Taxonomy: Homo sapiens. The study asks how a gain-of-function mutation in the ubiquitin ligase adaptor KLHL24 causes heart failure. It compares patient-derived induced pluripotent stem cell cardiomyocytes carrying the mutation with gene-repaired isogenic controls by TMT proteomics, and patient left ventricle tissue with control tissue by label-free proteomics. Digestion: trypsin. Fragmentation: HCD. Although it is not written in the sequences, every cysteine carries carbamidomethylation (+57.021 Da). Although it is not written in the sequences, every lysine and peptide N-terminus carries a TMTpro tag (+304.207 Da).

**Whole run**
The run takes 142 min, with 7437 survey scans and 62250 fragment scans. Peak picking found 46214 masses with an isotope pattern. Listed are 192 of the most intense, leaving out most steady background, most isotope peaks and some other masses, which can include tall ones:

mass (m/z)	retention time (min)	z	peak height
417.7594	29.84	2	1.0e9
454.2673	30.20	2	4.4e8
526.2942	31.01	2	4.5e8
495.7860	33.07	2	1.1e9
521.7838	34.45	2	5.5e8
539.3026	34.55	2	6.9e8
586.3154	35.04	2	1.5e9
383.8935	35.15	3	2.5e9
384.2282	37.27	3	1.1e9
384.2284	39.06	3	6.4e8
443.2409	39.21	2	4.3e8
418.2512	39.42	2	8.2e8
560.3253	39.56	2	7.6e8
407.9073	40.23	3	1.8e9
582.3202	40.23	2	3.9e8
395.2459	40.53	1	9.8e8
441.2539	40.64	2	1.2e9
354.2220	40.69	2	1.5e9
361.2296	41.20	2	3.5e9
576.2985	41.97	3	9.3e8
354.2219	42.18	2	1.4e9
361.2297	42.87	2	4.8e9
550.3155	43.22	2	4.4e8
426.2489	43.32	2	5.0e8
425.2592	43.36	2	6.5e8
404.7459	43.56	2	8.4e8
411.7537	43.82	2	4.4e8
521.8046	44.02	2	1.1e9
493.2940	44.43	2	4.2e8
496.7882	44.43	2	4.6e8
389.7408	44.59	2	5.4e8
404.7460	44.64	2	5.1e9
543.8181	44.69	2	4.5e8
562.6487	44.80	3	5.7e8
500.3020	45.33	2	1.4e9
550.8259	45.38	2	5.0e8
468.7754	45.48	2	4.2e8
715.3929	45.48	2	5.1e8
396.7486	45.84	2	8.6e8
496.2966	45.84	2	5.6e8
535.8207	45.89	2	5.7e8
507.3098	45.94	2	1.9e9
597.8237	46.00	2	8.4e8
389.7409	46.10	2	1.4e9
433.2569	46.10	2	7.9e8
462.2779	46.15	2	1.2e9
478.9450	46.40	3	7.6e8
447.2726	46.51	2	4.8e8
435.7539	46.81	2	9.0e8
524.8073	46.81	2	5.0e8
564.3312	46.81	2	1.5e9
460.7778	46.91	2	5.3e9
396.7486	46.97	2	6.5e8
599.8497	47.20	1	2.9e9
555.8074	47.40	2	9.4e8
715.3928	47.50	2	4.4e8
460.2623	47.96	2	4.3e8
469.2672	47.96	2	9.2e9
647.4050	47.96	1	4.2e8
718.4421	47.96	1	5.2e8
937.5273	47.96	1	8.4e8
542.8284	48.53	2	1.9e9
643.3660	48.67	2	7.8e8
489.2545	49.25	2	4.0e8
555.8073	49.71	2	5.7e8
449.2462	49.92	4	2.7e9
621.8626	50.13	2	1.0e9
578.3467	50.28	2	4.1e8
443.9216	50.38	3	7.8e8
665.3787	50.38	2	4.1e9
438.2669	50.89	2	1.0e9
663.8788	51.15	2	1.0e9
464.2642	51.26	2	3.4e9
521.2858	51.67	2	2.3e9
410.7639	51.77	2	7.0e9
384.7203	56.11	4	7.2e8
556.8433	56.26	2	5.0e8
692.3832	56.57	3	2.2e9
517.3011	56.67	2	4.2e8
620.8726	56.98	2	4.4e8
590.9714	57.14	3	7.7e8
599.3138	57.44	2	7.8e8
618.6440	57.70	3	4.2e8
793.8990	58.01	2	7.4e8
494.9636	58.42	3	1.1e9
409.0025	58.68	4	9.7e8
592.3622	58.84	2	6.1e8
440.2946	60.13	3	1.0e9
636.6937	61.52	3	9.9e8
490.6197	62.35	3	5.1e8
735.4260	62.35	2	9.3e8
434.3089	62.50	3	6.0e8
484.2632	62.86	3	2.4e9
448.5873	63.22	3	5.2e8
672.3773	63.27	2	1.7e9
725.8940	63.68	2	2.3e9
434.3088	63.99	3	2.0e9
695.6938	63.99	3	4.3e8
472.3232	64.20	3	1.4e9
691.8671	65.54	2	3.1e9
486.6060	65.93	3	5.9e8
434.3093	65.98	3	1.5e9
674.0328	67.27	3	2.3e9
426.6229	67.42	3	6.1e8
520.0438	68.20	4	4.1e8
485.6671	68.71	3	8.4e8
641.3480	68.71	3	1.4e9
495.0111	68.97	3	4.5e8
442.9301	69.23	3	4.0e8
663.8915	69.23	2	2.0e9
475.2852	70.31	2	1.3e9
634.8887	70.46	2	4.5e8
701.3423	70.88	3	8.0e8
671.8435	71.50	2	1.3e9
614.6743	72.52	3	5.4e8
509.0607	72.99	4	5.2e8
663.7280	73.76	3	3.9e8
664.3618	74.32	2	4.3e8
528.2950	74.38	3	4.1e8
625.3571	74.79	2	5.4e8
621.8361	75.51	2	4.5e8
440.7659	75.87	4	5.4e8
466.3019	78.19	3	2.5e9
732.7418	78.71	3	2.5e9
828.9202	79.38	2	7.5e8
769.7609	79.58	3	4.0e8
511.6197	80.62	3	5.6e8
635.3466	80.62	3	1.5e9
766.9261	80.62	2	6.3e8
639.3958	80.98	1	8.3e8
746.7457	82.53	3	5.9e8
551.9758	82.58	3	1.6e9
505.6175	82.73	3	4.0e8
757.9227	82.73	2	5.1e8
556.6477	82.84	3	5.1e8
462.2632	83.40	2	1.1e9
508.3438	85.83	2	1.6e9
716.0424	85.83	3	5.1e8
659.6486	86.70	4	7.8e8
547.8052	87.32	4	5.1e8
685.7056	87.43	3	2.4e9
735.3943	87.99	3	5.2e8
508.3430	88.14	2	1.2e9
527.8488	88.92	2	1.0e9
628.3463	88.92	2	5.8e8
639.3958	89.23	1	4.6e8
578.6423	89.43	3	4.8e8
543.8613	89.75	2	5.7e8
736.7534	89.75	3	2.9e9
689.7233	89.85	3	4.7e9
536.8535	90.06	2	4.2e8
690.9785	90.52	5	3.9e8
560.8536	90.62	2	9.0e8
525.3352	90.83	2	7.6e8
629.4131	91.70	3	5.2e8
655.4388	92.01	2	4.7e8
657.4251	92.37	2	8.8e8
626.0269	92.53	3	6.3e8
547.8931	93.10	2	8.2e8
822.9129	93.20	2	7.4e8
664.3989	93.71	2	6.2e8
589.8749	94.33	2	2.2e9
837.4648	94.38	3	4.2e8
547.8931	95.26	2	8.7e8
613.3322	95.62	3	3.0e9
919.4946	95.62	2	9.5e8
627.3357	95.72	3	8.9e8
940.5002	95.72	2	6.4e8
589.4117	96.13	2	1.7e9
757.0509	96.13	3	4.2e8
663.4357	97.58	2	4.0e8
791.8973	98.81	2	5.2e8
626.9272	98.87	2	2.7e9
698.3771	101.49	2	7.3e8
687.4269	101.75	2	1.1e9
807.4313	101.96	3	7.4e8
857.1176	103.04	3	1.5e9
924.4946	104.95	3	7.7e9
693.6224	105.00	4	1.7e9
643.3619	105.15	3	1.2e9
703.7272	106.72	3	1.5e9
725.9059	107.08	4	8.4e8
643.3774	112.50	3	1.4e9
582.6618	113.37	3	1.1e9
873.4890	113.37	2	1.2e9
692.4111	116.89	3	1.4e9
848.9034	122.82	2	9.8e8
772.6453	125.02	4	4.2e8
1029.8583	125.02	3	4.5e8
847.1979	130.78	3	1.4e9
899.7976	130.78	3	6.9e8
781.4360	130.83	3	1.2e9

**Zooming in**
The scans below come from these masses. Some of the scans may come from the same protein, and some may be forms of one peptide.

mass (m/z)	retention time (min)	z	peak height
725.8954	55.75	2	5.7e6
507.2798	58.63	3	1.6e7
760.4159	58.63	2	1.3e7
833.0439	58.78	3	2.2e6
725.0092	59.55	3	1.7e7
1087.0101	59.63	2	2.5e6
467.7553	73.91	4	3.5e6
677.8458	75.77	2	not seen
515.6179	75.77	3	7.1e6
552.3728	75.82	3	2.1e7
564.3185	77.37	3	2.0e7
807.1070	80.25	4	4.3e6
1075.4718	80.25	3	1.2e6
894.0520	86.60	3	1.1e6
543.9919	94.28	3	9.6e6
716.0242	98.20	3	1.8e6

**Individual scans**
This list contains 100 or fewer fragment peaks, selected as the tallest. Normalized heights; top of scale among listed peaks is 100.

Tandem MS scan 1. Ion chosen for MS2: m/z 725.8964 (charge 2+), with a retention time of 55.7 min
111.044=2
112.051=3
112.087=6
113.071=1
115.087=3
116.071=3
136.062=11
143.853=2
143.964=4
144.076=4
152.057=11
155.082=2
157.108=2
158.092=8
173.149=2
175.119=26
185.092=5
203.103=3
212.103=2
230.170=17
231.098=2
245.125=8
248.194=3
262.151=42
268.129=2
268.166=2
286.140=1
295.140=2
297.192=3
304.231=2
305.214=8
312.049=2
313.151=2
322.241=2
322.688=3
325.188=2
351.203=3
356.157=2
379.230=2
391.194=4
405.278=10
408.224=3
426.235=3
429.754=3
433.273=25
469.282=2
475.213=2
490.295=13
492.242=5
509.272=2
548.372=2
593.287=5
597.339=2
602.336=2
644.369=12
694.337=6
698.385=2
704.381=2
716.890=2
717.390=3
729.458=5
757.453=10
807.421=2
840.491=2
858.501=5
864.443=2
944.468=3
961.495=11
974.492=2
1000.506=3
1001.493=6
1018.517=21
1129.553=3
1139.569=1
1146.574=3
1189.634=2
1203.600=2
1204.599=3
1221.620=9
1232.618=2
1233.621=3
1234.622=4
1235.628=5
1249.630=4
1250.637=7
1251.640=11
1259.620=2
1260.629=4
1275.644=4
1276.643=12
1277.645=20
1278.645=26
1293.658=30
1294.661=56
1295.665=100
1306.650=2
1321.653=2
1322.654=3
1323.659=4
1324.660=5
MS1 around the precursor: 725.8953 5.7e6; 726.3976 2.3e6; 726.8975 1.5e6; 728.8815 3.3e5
Annotated peaks: 175.119 = y1, 262.151 = y2, 391.194 = y3, 492.242 = y4, 593.287 = y5, 694.337 = y6, 807.421 = y7, 864.443 = y8, 961.495 = y9, 1018.517 = y10, 433.273 = b1, 490.295 = b2, 644.369 = b4, 757.453 = b5, 858.501 = b6, 1189.634 = b9, 157.108 = y1-H2O, 158.092 = y1-NH3, 245.125 = y2-NH3, 475.213 = y4-NH3, 944.468 = y9-NH3, 1000.506 = y10-H2O, 1001.493 = y10-NH3, 840.491 = b6-H2O, 405.278 = a1, 729.458 = a5, 716.890 = parent-H2O++, 212.103 = int GPG, 268.166 = int PGL, 325.188 = int GPGL, 112.087 = immonium R-NH3, 305.214 = intact tag
Peptide call: QGPGLTTTESR
Confidence in the match: very strong
Lower-ranked matches: none

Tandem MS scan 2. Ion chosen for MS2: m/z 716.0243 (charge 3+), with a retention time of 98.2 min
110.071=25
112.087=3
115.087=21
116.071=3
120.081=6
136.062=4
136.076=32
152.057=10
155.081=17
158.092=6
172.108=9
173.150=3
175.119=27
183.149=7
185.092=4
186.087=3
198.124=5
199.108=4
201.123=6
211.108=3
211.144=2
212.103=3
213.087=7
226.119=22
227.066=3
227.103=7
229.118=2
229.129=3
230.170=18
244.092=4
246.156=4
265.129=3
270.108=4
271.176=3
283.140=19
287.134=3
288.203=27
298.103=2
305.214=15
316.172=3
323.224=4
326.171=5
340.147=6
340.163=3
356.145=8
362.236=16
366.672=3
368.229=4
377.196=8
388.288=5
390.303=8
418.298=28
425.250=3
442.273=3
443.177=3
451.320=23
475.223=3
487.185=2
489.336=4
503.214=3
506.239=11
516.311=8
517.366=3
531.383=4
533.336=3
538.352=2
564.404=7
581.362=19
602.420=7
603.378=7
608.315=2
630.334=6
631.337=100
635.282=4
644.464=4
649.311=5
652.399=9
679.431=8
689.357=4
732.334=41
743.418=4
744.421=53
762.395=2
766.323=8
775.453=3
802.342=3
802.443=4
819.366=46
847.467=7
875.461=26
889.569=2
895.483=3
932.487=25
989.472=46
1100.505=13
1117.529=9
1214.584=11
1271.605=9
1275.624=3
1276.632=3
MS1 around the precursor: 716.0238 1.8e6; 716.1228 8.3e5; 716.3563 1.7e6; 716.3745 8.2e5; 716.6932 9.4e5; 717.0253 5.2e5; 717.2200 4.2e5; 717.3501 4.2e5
Annotated peaks: 175.119 = y1, 246.156 = y2, 377.196 = y3, 506.239 = y4, 635.282 = y5, 732.334 = y6, 366.672 = y6++, 819.366 = y7, 989.472 = y9, 1117.529 = y10, 1214.584 = y11, 1271.605 = y12, 362.236 = b1, 516.311 = b3, 631.337 = b4, 744.421 = b5, 875.461 = b6, 932.487 = b7, 158.092 = y1-NH3, 229.129 = y2-NH3, 802.342 = y7-NH3, 1100.505 = y10-NH3, 847.467 = a6, 155.081 = int PG, 185.092 = int SP, 186.087 = int QG, 198.124 = int PQ-CO, 199.108 = int PE-CO, 201.123 = int LS, 226.119 = int PQ, 227.103 = int PE, 229.118 = int DL, 270.108 = int PGD, 283.140 = int GPQ, 340.163 = int GPQG, 356.145 = int PEE, 443.177 = int SPEE, 487.185 = int PEEM, 112.087 = immonium R-NH3, 305.214 = intact tag
Peptide call: GPGDLMGPQGLSPEEMAR
Confidence in the match: very strong
Lower-ranked matches: none

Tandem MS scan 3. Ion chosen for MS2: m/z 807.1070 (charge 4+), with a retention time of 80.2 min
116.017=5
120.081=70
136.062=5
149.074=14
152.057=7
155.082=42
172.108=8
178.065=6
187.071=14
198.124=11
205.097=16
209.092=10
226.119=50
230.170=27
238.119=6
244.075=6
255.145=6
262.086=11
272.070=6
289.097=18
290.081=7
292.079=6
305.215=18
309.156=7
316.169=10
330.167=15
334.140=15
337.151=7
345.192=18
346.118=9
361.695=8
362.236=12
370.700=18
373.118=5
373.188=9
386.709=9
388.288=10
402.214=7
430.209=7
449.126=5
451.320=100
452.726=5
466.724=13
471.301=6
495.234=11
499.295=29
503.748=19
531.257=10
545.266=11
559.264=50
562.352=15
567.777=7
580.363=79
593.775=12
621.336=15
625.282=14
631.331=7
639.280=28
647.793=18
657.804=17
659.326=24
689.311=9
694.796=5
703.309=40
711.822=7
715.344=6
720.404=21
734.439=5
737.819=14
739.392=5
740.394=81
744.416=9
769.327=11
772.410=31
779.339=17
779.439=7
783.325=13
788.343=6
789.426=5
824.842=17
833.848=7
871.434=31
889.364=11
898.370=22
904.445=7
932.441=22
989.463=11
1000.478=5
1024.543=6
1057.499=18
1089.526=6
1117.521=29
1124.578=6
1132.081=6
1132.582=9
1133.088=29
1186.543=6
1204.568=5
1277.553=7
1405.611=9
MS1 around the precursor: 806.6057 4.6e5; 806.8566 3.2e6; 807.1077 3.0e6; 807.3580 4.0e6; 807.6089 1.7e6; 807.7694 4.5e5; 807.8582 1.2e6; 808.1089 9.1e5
Annotated peaks: 451.320 = y1, 580.363 = y2, 740.394 = y3, 370.700 = y3++, 871.434 = y4, 1000.478 = y5, 1057.499 = y6, 1204.568 = y7, 715.344 = y10++, 362.236 = b1, 499.295 = b2, 659.326 = b3, 330.167 = b3++, 772.410 = b4, 386.709 = b4++, 932.441 = b5, 466.724 = b5++, 989.463 = b6, 495.234 = b6++, 1117.521 = b7, 559.264 = b7++, 1277.553 = b8, 639.280 = b8++, 1405.611 = b9, 703.309 = b9++, 783.325 = b10++, 833.848 = b11++, 898.370 = b12++, 562.352 = y2-H2O, 361.695 = y3-H2O++, 694.796 = b9-NH3++, 824.842 = b11-H2O++, 889.364 = b12-H2O++, 471.301 = a2, 631.331 = a3, 744.416 = a4, 904.445 = a5, 1089.526 = a7, 155.082 = int PG, 187.071 = int GE, 205.097 = int FG, 226.119 = int PGA, 244.075 = int CT-H2O, 262.086 = int CT, 272.070 = int CE-H2O, 289.097 = int QC, 290.081 = int CE, 292.079 = int MC, 334.140 = int FGE, 346.118 = int CGQ, 373.188 = int PGAF, 430.209 = int PGAFG, 449.126 = int CQC, 120.081 = immonium F, 305.215 = intact tag
Peptide call: GHCLCGQCQCTEPGAFGEMCEK picked at isotope +1
Confidence in the match: very strong
Lower-ranked matches: none

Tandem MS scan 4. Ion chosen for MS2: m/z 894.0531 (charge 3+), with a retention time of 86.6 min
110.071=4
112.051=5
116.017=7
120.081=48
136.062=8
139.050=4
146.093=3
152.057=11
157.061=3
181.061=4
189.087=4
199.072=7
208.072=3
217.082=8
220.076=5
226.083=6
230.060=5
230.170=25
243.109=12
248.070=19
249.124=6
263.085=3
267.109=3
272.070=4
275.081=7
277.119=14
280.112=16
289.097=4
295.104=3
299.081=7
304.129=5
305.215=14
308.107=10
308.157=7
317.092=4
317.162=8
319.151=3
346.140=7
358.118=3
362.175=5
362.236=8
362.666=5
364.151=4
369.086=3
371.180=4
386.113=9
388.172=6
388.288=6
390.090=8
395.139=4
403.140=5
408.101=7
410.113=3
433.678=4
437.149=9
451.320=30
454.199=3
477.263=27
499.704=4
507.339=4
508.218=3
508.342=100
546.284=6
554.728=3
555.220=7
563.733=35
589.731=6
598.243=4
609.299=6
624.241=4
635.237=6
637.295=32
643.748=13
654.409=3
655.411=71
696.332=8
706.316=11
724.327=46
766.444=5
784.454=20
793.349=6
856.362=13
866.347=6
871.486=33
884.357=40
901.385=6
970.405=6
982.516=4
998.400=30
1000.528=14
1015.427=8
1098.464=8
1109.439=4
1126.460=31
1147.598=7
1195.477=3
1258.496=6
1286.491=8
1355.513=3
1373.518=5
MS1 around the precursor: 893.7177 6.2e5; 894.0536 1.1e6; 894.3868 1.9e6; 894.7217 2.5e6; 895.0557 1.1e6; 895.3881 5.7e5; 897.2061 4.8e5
Annotated peaks: 451.320 = y1, 508.342 = y2, 655.411 = y3, 784.454 = y4, 871.486 = y5, 1000.528 = y6, 1147.598 = y7, 362.236 = b1, 477.263 = b2, 637.295 = b3, 724.327 = b4, 884.357 = b5, 998.400 = b6, 1126.460 = b7, 1286.491 = b8, 1373.518 = b9, 766.444 = y4-H2O, 982.516 = y6-H2O, 970.405 = y13-NH3++, 706.316 = b4-H2O, 866.347 = b5-H2O, 1109.439 = b7-NH3, 1355.513 = b9-H2O, 609.299 = a3, 696.332 = a4, 856.362 = a5, 1098.464 = a7, 1258.496 = a8, 189.087 = int ES-CO, 199.072 = int ES-H2O, 217.082 = int ES, 220.076 = int CS-CO, 230.060 = int CS-H2O, 243.109 = int NQ, 248.070 = int CS, 249.124 = int FE-CO, 275.081 = int CN, 277.119 = int FE, 280.112 = int CF-CO, 289.097 = int QC, 308.107 = int CF, 346.140 = int FES-H2O, 364.151 = int FES, 390.090 = int CSC-H2O, 395.139 = int SCF, 403.140 = int CNQ, 408.101 = int CSC, 437.149 = int CFE, 120.081 = immonium F, 305.215 = intact tag
Peptide call: GDCSCNQCSCFESEFGK
Confidence in the match: very strong
Lower-ranked matches: none

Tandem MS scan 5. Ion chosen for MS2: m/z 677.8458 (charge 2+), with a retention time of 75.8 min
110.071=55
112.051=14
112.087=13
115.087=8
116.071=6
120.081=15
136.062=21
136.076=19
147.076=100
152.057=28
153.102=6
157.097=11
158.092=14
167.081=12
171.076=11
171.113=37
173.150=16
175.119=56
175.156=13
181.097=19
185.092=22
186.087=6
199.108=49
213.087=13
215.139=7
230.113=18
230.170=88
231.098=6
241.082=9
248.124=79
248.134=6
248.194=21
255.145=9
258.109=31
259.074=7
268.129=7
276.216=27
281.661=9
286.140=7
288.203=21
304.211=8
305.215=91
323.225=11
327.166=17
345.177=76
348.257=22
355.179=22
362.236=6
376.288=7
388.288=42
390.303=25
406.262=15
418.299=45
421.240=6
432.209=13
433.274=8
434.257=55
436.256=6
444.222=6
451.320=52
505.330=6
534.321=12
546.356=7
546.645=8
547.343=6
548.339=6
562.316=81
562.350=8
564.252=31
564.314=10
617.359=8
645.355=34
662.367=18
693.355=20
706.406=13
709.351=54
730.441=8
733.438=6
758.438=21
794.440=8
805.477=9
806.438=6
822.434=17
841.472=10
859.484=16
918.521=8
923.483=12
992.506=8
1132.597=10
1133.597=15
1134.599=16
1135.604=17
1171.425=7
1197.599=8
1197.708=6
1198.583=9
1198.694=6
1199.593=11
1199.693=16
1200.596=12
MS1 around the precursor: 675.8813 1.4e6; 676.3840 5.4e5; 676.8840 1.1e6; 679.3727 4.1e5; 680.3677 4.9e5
Annotated peaks: 147.076 = y1, 248.124 = y2, 345.177 = y3, 432.209 = y4, 434.257 = b1, 562.316 = b2, 709.351 = b3, 822.434 = b4, 923.483 = b5, 230.113 = y2-H2O, 231.098 = y2-NH3, 327.166 = y3-H2O, 645.355 = b3-CH4SO, 758.438 = b4-CH4SO, 859.484 = b5-CH4SO, 992.506 = b6-H2O, 406.262 = a1, 534.321 = a2, 794.440 = a4, 268.129 = int TSP-H2O, 286.140 = int TSP, 305.215 = intact tag
Peptide call: EQM(ox)LTSPTQ
Confidence in the match: very strong
Lower-ranked matches: none

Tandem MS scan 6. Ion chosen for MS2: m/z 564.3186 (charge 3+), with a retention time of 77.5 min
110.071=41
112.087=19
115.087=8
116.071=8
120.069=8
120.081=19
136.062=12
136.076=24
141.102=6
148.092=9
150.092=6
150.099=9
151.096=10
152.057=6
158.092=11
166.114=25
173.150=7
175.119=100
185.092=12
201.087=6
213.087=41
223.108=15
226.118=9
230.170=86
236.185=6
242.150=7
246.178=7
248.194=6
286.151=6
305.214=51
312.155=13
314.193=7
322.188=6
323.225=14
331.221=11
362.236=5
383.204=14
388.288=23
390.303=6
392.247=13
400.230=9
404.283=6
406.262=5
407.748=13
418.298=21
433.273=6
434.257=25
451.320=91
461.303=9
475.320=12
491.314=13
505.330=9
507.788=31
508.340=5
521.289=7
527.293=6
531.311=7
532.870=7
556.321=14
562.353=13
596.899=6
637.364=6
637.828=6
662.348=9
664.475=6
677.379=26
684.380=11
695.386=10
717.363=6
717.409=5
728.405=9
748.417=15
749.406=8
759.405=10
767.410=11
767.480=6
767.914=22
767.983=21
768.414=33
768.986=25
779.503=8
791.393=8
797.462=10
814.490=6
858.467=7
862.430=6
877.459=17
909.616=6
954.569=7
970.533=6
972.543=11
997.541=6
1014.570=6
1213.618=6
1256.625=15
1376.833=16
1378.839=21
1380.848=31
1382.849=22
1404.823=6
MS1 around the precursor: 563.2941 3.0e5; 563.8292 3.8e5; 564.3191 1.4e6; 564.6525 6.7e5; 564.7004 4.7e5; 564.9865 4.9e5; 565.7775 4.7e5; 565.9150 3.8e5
Annotated peaks: 175.119 = y1, 331.221 = y2, 166.114 = y2++, 814.490 = y6, 407.748 = y6++, 1014.570 = y8, 507.788 = y8++, 418.298 = b1, 475.320 = b2, 562.353 = b3, 677.379 = b4, 748.417 = b5, 877.459 = b6, 158.092 = y1-NH3, 314.193 = y2-NH3, 556.321 = y4-NH3, 684.380 = y5-NH3, 797.462 = y6-NH3, 997.541 = y8-NH3, 1256.625 = y11-NH3, 390.303 = a1, 527.293 = int QIER, 112.087 = immonium R-NH3, 305.214 = intact tag
Peptide call: LGSDAELQIERR
Confidence in the match: very strong
Lower-ranked matches: none

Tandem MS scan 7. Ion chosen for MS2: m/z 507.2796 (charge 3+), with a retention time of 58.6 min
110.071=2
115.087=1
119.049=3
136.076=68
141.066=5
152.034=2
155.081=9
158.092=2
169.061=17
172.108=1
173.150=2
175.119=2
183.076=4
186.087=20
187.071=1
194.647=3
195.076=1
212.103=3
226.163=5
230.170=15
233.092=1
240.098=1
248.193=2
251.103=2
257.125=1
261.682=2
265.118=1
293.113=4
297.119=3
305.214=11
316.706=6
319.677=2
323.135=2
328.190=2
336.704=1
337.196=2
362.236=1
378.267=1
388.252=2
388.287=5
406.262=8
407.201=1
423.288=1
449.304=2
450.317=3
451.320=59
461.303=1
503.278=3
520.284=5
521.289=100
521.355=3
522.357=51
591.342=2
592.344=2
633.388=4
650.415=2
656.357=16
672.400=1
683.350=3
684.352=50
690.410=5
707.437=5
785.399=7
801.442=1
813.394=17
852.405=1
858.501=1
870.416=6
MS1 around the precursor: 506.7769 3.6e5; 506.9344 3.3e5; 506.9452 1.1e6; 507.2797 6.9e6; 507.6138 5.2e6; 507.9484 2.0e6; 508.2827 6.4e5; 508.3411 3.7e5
Annotated peaks: 451.320 = y1, 226.163 = y1++, 522.357 = y2, 261.682 = y2++, 650.415 = y3, 707.437 = y4, 406.262 = b1, 521.289 = b2, 684.352 = b3, 813.394 = b4, 870.416 = b5, 633.388 = y3-NH3, 690.410 = y4-NH3, 503.278 = b2-H2O, 852.405 = b5-H2O, 378.267 = a1, 656.357 = a3, 785.399 = a4, 158.092 = int GQ-CO, 169.061 = int EG-H2O, 186.087 = int GQ, 187.071 = int EG, 257.125 = int GQA, 265.118 = int YE-CO, 293.113 = int YE, 136.076 = immonium Y, 305.214 = intact tag
Peptide call: TDYEGQAK
Confidence in the match: very strong
Lower-ranked matches: none

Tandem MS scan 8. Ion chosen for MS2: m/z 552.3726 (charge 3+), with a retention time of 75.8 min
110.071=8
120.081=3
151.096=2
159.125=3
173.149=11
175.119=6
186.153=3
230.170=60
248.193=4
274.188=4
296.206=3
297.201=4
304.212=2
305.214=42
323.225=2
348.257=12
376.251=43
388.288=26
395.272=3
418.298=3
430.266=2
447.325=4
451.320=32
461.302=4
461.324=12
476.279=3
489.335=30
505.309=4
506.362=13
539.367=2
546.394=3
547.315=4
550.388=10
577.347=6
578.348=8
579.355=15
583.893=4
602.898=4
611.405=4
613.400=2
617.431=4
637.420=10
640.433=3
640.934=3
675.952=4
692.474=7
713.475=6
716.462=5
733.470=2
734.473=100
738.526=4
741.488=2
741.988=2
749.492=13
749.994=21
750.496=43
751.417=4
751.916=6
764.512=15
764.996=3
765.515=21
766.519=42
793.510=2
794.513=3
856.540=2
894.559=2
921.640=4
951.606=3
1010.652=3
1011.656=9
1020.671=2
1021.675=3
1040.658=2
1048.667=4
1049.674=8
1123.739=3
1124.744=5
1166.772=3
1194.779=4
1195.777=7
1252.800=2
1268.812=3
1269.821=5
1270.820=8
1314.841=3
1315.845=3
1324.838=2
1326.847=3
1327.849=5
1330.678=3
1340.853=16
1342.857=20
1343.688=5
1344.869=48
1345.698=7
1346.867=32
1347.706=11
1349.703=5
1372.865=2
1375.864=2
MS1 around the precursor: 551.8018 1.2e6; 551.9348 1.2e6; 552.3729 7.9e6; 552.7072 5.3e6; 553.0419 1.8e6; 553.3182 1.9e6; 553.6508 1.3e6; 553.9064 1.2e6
Annotated peaks: 451.320 = y1, 550.388 = y2, 637.420 = y3, 734.473 = y4, 1166.772 = y5, 583.893 = y5++, 640.433 = y6++, 376.251 = b1, 489.335 = b2, 921.640 = b3, 461.324 = b3++, 602.898 = b6++, 716.462 = y4-H2O, 348.257 = a1, 305.214 = intact tag, 640.934 = y6++ M+1
Peptide call: ALKPSVK
Confidence in the match: very strong
Lower-ranked matches: none

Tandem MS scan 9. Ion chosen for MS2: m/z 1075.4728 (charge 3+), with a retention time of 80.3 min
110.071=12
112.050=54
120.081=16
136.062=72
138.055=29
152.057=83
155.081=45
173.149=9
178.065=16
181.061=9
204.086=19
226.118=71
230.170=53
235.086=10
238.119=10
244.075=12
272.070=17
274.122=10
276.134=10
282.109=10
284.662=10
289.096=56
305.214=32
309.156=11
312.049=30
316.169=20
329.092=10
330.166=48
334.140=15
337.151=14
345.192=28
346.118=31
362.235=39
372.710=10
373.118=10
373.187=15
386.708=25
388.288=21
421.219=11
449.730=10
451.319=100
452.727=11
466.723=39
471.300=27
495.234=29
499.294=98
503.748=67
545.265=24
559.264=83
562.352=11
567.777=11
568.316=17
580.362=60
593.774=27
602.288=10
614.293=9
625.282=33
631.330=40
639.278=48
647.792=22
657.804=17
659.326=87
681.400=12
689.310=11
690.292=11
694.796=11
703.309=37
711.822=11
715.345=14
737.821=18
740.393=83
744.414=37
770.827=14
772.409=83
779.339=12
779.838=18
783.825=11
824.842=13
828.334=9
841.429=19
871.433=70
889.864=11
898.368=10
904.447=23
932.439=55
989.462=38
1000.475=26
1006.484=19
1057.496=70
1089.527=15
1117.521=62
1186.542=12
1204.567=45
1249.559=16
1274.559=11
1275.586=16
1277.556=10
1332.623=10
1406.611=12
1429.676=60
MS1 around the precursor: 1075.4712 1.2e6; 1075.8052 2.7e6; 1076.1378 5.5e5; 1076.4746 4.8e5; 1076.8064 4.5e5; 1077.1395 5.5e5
Annotated peaks: 451.319 = y1, 580.362 = y2, 740.393 = y3, 871.433 = y4, 1000.475 = y5, 1057.496 = y6, 1204.567 = y7, 1332.623 = y9, 1429.676 = y10, 715.345 = y10++, 362.235 = b1, 499.294 = b2, 659.326 = b3, 330.166 = b3++, 772.409 = b4, 386.708 = b4++, 932.439 = b5, 466.723 = b5++, 989.462 = b6, 495.234 = b6++, 1117.521 = b7, 559.264 = b7++, 1277.556 = b8, 639.278 = b8++, 703.309 = b9++, 898.368 = b12++, 562.352 = y2-H2O, 657.804 = y9-H2O++, 694.796 = b9-NH3++, 824.842 = b11-H2O++, 471.300 = a2, 631.330 = a3, 744.414 = a4, 904.447 = a5, 1089.527 = a7, 1249.559 = a8, 155.081 = int PG, 226.118 = int PGA, 274.122 = int CL, 276.134 = int GAF, 289.096 = int QC, 334.140 = int FGE, 346.118 = int CGQ, 373.187 = int PGAF, 110.071 = immonium H, 120.081 = immonium F, 305.214 = intact tag
Peptide call: GHCLCGQCQCTEPGAFGEMCEK
Confidence in the match: very strong
Lower-ranked matches: none

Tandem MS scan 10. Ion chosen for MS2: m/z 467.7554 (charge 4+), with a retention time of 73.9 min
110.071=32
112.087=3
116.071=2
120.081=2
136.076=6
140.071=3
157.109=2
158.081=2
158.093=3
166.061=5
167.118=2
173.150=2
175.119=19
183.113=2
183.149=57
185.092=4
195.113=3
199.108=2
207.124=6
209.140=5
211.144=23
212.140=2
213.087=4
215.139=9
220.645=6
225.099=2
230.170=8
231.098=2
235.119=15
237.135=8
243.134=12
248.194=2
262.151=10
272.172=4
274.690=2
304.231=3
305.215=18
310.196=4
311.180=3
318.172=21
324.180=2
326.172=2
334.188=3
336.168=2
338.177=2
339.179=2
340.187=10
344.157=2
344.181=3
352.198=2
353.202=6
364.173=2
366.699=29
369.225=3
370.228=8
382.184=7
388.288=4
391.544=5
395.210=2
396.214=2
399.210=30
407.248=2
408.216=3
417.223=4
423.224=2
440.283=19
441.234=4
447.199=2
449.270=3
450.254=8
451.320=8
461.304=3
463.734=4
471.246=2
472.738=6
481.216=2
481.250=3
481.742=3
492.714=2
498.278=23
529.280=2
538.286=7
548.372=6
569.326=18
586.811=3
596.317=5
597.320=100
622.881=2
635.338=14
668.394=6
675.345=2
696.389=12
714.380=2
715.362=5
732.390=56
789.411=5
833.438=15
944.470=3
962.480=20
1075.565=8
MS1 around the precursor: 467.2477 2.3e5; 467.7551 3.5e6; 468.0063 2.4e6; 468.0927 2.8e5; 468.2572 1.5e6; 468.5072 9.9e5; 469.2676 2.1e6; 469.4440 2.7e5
Annotated peaks: 175.119 = y1, 262.151 = y2, 399.210 = y3, 498.278 = y4, 635.338 = y5, 318.172 = y5++, 732.390 = y6, 366.699 = y6++, 833.438 = y7, 417.223 = y7++, 962.480 = y8, 481.742 = y8++, 1075.565 = y9, 538.286 = y9++, 586.811 = y10++, 391.544 = y10+++, 597.320 = b2, 696.389 = b3, 157.109 = y1-H2O, 158.093 = y1-NH3, 382.184 = y3-NH3, 481.250 = y4-NH3, 714.380 = y6-H2O, 715.362 = y6-NH3, 408.216 = y7-H2O++, 944.470 = y8-H2O, 472.738 = y8-H2O++, 529.280 = y9-H2O++, 440.283 = a1, 569.326 = a2, 668.394 = a3, 183.149 = int PL-CO, 199.108 = int TP, 207.124 = int PH-CO, 209.140 = int HV-CO, 211.144 = int PL, 213.087 = int ET-H2O, 215.139 = int LE-CO, 225.099 = int HS, 231.098 = int ET, 235.119 = int PH, 237.135 = int HV, 243.134 = int LE, 326.172 = int EVP, 334.188 = int PHV, 336.168 = int TPH, 340.187 = int PLE, 344.181 = int LET, 441.234 = int PLET, 471.246 = int PHVH, 675.345 = int PLETPH, 110.071 = immonium H, 112.087 = immonium R-NH3, 136.076 = immonium Y, 305.215 = intact tag
Peptide call: YEVPLETPHVHSR
Confidence in the match: very strong
Lower-ranked matches: none

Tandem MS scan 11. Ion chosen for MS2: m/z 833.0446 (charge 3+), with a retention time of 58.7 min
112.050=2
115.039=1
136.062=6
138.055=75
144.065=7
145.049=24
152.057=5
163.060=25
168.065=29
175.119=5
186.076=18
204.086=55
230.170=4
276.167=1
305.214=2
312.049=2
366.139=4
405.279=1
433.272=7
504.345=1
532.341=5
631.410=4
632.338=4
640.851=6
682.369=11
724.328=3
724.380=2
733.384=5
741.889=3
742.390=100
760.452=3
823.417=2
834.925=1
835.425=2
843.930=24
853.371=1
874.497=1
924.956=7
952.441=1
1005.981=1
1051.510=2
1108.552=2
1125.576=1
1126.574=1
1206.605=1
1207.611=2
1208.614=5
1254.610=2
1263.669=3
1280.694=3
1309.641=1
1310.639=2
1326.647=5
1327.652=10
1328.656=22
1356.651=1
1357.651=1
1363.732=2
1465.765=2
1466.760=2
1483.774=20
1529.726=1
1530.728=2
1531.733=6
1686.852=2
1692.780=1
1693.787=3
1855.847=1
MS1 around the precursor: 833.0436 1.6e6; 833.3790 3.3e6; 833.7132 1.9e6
Annotated peaks: 175.119 = y1, 276.167 = y2, 433.272 = b1, 532.341 = b2, 631.410 = b3, 760.452 = b4, 874.497 = b5, 405.279 = a1, 504.345 = a2, 138.055 = oxonium HexNAc fragment, 144.065 = oxonium HexNAc fragment, 168.065 = oxonium HexNAc-2H2O, 186.076 = oxonium HexNAc-H2O, 204.086 = oxonium HexNAc, 366.139 = oxonium HexHexNAc, 640.851 = Y0++, 742.390 = Y1++, 843.930 = Y2++, 924.956 = Y3++, 1005.981 = Y4++, 1280.694 = Y0, 1483.774 = Y1, 1686.852 = Y2, 305.214 = intact tag
Peptide call: QVVEN(HexNAc2Hex5)MTR
Confidence in the match: strong
Lower-ranked matches: none

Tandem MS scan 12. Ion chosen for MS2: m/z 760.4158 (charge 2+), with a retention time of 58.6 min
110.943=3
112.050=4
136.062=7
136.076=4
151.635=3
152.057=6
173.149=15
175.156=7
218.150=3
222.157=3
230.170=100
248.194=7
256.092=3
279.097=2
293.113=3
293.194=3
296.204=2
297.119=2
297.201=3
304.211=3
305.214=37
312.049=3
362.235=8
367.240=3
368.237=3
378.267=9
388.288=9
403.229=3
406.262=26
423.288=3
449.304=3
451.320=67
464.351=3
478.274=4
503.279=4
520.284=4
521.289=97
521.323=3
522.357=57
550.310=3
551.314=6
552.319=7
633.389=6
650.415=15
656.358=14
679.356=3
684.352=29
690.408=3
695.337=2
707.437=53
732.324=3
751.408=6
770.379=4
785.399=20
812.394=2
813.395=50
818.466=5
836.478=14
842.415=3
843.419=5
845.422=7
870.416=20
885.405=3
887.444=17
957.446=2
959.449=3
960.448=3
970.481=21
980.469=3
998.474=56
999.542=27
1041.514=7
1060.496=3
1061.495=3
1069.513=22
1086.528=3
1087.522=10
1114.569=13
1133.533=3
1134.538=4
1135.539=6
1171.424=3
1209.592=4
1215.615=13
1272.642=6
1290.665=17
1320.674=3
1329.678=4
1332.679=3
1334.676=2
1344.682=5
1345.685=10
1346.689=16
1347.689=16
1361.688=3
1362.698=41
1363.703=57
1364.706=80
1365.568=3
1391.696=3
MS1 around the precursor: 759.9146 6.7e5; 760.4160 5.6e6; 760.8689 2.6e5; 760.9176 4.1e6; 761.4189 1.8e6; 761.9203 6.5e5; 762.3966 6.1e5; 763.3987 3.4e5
The same neutral mass as scan 7, at another charge and at about the same time. Recurring here: that scan's b2, b3, b4, b5, y1, y2, y3 and y4.
Annotated peaks: 451.320 = y1, 522.357 = y2, 650.415 = y3, 707.437 = y4, 836.478 = y5, 999.542 = y6, 1114.569 = y7, 406.262 = b1, 521.289 = b2, 684.352 = b3, 813.395 = b4, 870.416 = b5, 998.474 = b6, 1069.513 = b7, 633.389 = y3-NH3, 690.408 = y4-NH3, 818.466 = y5-H2O, 503.279 = b2-H2O, 980.469 = b6-H2O, 378.267 = a1, 656.358 = a3, 785.399 = a4, 970.481 = a6, 1041.514 = a7, 751.408 = parent-H2O++, 279.097 = int DY, 293.113 = int YE, 136.076 = immonium Y, 305.214 = intact tag
Peptide call: TDYEGQAK
Confidence in the match: very strong
Lower-ranked matches: none

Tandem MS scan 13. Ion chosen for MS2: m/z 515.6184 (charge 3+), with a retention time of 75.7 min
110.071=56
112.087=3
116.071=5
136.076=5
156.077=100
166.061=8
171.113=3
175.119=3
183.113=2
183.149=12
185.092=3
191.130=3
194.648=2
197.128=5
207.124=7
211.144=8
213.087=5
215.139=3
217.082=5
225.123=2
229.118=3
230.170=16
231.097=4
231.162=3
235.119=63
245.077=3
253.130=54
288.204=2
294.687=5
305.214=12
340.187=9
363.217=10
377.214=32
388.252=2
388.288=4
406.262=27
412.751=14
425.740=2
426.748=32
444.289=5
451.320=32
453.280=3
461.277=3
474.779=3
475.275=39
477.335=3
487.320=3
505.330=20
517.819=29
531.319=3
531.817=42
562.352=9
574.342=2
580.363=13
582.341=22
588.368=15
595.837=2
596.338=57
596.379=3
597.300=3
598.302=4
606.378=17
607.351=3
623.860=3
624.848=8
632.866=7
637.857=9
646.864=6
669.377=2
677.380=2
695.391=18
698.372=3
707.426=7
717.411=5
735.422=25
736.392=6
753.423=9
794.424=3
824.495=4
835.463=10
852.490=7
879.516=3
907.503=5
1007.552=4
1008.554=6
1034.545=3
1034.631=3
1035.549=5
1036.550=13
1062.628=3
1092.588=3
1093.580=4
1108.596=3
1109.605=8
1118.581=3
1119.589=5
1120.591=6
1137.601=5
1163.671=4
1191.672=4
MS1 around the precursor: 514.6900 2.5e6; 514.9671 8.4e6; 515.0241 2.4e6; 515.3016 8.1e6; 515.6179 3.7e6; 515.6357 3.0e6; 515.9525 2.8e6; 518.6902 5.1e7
Annotated peaks: 156.077 = y1, 253.130 = y2, 231.162 = b1++, 753.423 = b3, 377.214 = b3++, 852.490 = b4, 426.748 = b4++, 475.275 = b5++, 1062.628 = b6, 531.817 = b6++, 1191.672 = b7, 596.338 = b7++, 646.864 = b8++, 695.391 = b9++, 235.119 = y2-H2O, 607.351 = b2-NH3, 736.392 = b3-NH3, 835.463 = b4-NH3, 637.857 = b8-H2O++, 596.379 = a2, 824.495 = a4, 1034.631 = a6, 1163.671 = a7, 183.149 = int PL-CO, 197.128 = int VP, 211.144 = int PL, 213.087 = int ET-H2O, 229.118 = int EV, 231.097 = int ET, 340.187 = int PLE, 110.071 = immonium H, 112.087 = immonium R-NH3, 136.076 = immonium Y, 305.214 = intact tag
Peptide call: RYEVPLETPH
Confidence in the match: very strong
Lower-ranked matches: none

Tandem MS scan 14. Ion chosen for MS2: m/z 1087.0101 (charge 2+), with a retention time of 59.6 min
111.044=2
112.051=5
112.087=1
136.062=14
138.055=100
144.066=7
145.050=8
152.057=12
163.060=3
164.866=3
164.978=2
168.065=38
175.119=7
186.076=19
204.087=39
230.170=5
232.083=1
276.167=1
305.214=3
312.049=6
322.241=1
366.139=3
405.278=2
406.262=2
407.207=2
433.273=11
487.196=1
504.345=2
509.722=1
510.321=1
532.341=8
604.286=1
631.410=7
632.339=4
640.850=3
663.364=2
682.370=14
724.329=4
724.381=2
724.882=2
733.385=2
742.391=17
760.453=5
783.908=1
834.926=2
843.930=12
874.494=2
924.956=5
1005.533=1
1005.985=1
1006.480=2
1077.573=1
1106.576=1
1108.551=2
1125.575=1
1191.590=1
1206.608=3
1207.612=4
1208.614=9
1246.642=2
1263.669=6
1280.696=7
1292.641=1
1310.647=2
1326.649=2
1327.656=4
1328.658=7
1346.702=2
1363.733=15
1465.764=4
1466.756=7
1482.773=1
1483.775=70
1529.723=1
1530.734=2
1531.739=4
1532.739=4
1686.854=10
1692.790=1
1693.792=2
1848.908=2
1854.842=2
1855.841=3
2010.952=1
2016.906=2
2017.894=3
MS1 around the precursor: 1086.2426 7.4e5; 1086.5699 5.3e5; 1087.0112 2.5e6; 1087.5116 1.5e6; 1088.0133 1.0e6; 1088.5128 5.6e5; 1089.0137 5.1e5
Annotated peaks: 175.119 = y1, 276.167 = y2, 407.207 = y3, 433.273 = b1, 532.341 = b2, 631.410 = b3, 760.453 = b4, 874.494 = b5, 1005.533 = b6, 1106.576 = b7, 405.278 = a1, 504.345 = a2, 138.055 = oxonium HexNAc fragment, 144.066 = oxonium HexNAc fragment, 168.065 = oxonium HexNAc-2H2O, 186.076 = oxonium HexNAc-H2O, 204.087 = oxonium HexNAc, 366.139 = oxonium HexHexNAc, 640.850 = Y0++, 742.391 = Y1++, 843.930 = Y2++, 924.956 = Y3++, 1005.985 = Y4++, 1280.696 = Y0, 1483.775 = Y1, 1686.854 = Y2, 1848.908 = Y3, 2010.952 = Y4, 112.087 = immonium R-NH3, 305.214 = intact tag, 1006.480 = Y4++ M+1
Peptide call: QVVEN(HexNAc2Hex3)MTR
Confidence in the match: strong
Lower-ranked matches: none

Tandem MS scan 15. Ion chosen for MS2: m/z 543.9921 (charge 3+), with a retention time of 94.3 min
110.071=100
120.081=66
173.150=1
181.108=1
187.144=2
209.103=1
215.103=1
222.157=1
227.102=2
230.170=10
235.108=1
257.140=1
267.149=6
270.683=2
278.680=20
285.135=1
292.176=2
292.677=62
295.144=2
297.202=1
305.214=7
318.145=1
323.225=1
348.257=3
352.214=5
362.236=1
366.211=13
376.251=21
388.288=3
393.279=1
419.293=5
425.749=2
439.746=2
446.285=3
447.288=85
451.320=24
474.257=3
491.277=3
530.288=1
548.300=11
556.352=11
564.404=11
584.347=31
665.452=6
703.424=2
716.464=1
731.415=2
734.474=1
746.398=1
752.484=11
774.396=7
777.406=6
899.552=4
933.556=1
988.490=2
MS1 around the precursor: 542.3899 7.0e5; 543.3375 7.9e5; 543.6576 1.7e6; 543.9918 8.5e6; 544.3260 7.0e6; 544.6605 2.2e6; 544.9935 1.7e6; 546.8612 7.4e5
Annotated peaks: 451.320 = y1, 564.404 = y2, 665.452 = y3, 752.484 = y4, 899.552 = y5, 376.251 = b1, 447.288 = b2, 584.347 = b3, 292.677 = b3++, 731.415 = b4, 366.211 = b4++, 439.746 = b5++, 734.474 = y4-H2O, 474.257 = b6-H2O++, 348.257 = a1, 419.293 = a2, 556.352 = a3, 703.424 = a4, 181.108 = int AH-CO, 209.103 = int AH, 235.108 = int FS, 257.140 = int HF-CO, 267.149 = int FF-CO, 285.135 = int HF, 295.144 = int FF, 110.071 = immonium H, 120.081 = immonium F, 305.214 = intact tag
Peptide call: AAHFFSTLK
Confidence in the match: very strong
Lower-ranked matches: none

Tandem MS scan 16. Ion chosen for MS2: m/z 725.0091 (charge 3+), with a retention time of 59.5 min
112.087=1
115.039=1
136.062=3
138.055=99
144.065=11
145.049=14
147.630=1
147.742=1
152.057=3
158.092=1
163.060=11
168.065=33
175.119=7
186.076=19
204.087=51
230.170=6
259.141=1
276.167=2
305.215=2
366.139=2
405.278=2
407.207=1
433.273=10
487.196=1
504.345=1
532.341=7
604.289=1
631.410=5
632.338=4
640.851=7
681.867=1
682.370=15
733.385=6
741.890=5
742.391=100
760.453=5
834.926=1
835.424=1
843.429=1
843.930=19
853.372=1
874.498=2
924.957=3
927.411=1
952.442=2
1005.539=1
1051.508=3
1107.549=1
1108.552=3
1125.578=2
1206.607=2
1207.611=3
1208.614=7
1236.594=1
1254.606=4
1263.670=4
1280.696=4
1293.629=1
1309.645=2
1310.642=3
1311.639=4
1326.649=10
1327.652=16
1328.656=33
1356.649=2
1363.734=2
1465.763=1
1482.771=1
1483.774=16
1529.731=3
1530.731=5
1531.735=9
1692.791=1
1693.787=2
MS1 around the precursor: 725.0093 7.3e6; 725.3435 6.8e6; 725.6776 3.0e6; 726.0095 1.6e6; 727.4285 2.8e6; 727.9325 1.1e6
Annotated peaks: 175.119 = y1, 276.167 = y2, 407.207 = y3, 433.273 = b1, 532.341 = b2, 631.410 = b3, 760.453 = b4, 874.498 = b5, 1005.539 = b6, 158.092 = y1-NH3, 259.141 = y2-NH3, 405.278 = a1, 504.345 = a2, 138.055 = oxonium HexNAc fragment, 144.065 = oxonium HexNAc fragment, 168.065 = oxonium HexNAc-2H2O, 186.076 = oxonium HexNAc-H2O, 204.087 = oxonium HexNAc, 366.139 = oxonium HexHexNAc, 640.851 = Y0++, 742.391 = Y1++, 843.930 = Y2++, 924.957 = Y3++, 1280.696 = Y0, 1483.774 = Y1, 112.087 = immonium R-NH3, 305.215 = intact tag
Peptide call: QVVEN(HexNAc2Hex3)MTR
Confidence in the match: strong
Lower-ranked matches: none

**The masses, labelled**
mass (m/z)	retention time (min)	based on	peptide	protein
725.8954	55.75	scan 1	QGPGLTTTESR	GAA
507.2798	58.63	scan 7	TDYEGQAK	AGK
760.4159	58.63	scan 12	TDYEGQAK	AGK
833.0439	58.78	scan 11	QVVEN(HexNAc2Hex5)MTR	GAA
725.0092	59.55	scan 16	QVVEN(HexNAc2Hex3)MTR	GAA
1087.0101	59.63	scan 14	QVVEN(HexNAc2Hex3)MTR	GAA
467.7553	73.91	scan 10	YEVPLETPHVHSR	GAA
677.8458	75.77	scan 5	EQM(ox)LTSPTQ	AGK
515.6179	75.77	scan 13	RYEVPLETPH	GAA
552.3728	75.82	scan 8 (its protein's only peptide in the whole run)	ALKPSVK	SRR (rests on one peptide)
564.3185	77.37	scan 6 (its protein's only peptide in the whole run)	LGSDAELQIERR	FKBP9 (rests on one peptide)
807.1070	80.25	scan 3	GHCLCGQCQCTEPGAFGEMCEK picked at isotope +1	ITGB5
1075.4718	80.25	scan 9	GHCLCGQCQCTEPGAFGEMCEK	ITGB5
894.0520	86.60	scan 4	GDCSCNQCSCFESEFGK	ITGB5
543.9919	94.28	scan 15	AAHFFSTLK	AGK
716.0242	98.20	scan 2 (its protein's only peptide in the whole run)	GPGDLMGPQGLSPEEMAR	BCL9L (rests on one peptide)

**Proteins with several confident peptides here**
- Scans 1, 10, 11, 13, 14 and 16: 4 peptides of Lysosomal alpha-glucosidase (GAA, P10253). These scans cover residues 190-203, 386-393 and 827-837 of its 952 residues.
- Scans 3, 4 and 9: 2 peptides of Integrin beta-5 (ITGB5, P18084). These scans cover residues 526-542 and 606-627 of its 799 residues.
- Scans 5, 7, 12 and 15: 3 peptides of Acylglycerol kinase, mitochondrial (AGK, Q53H12). These scans cover residues 100-107, 234-242 and 414-422 of its 422 residues.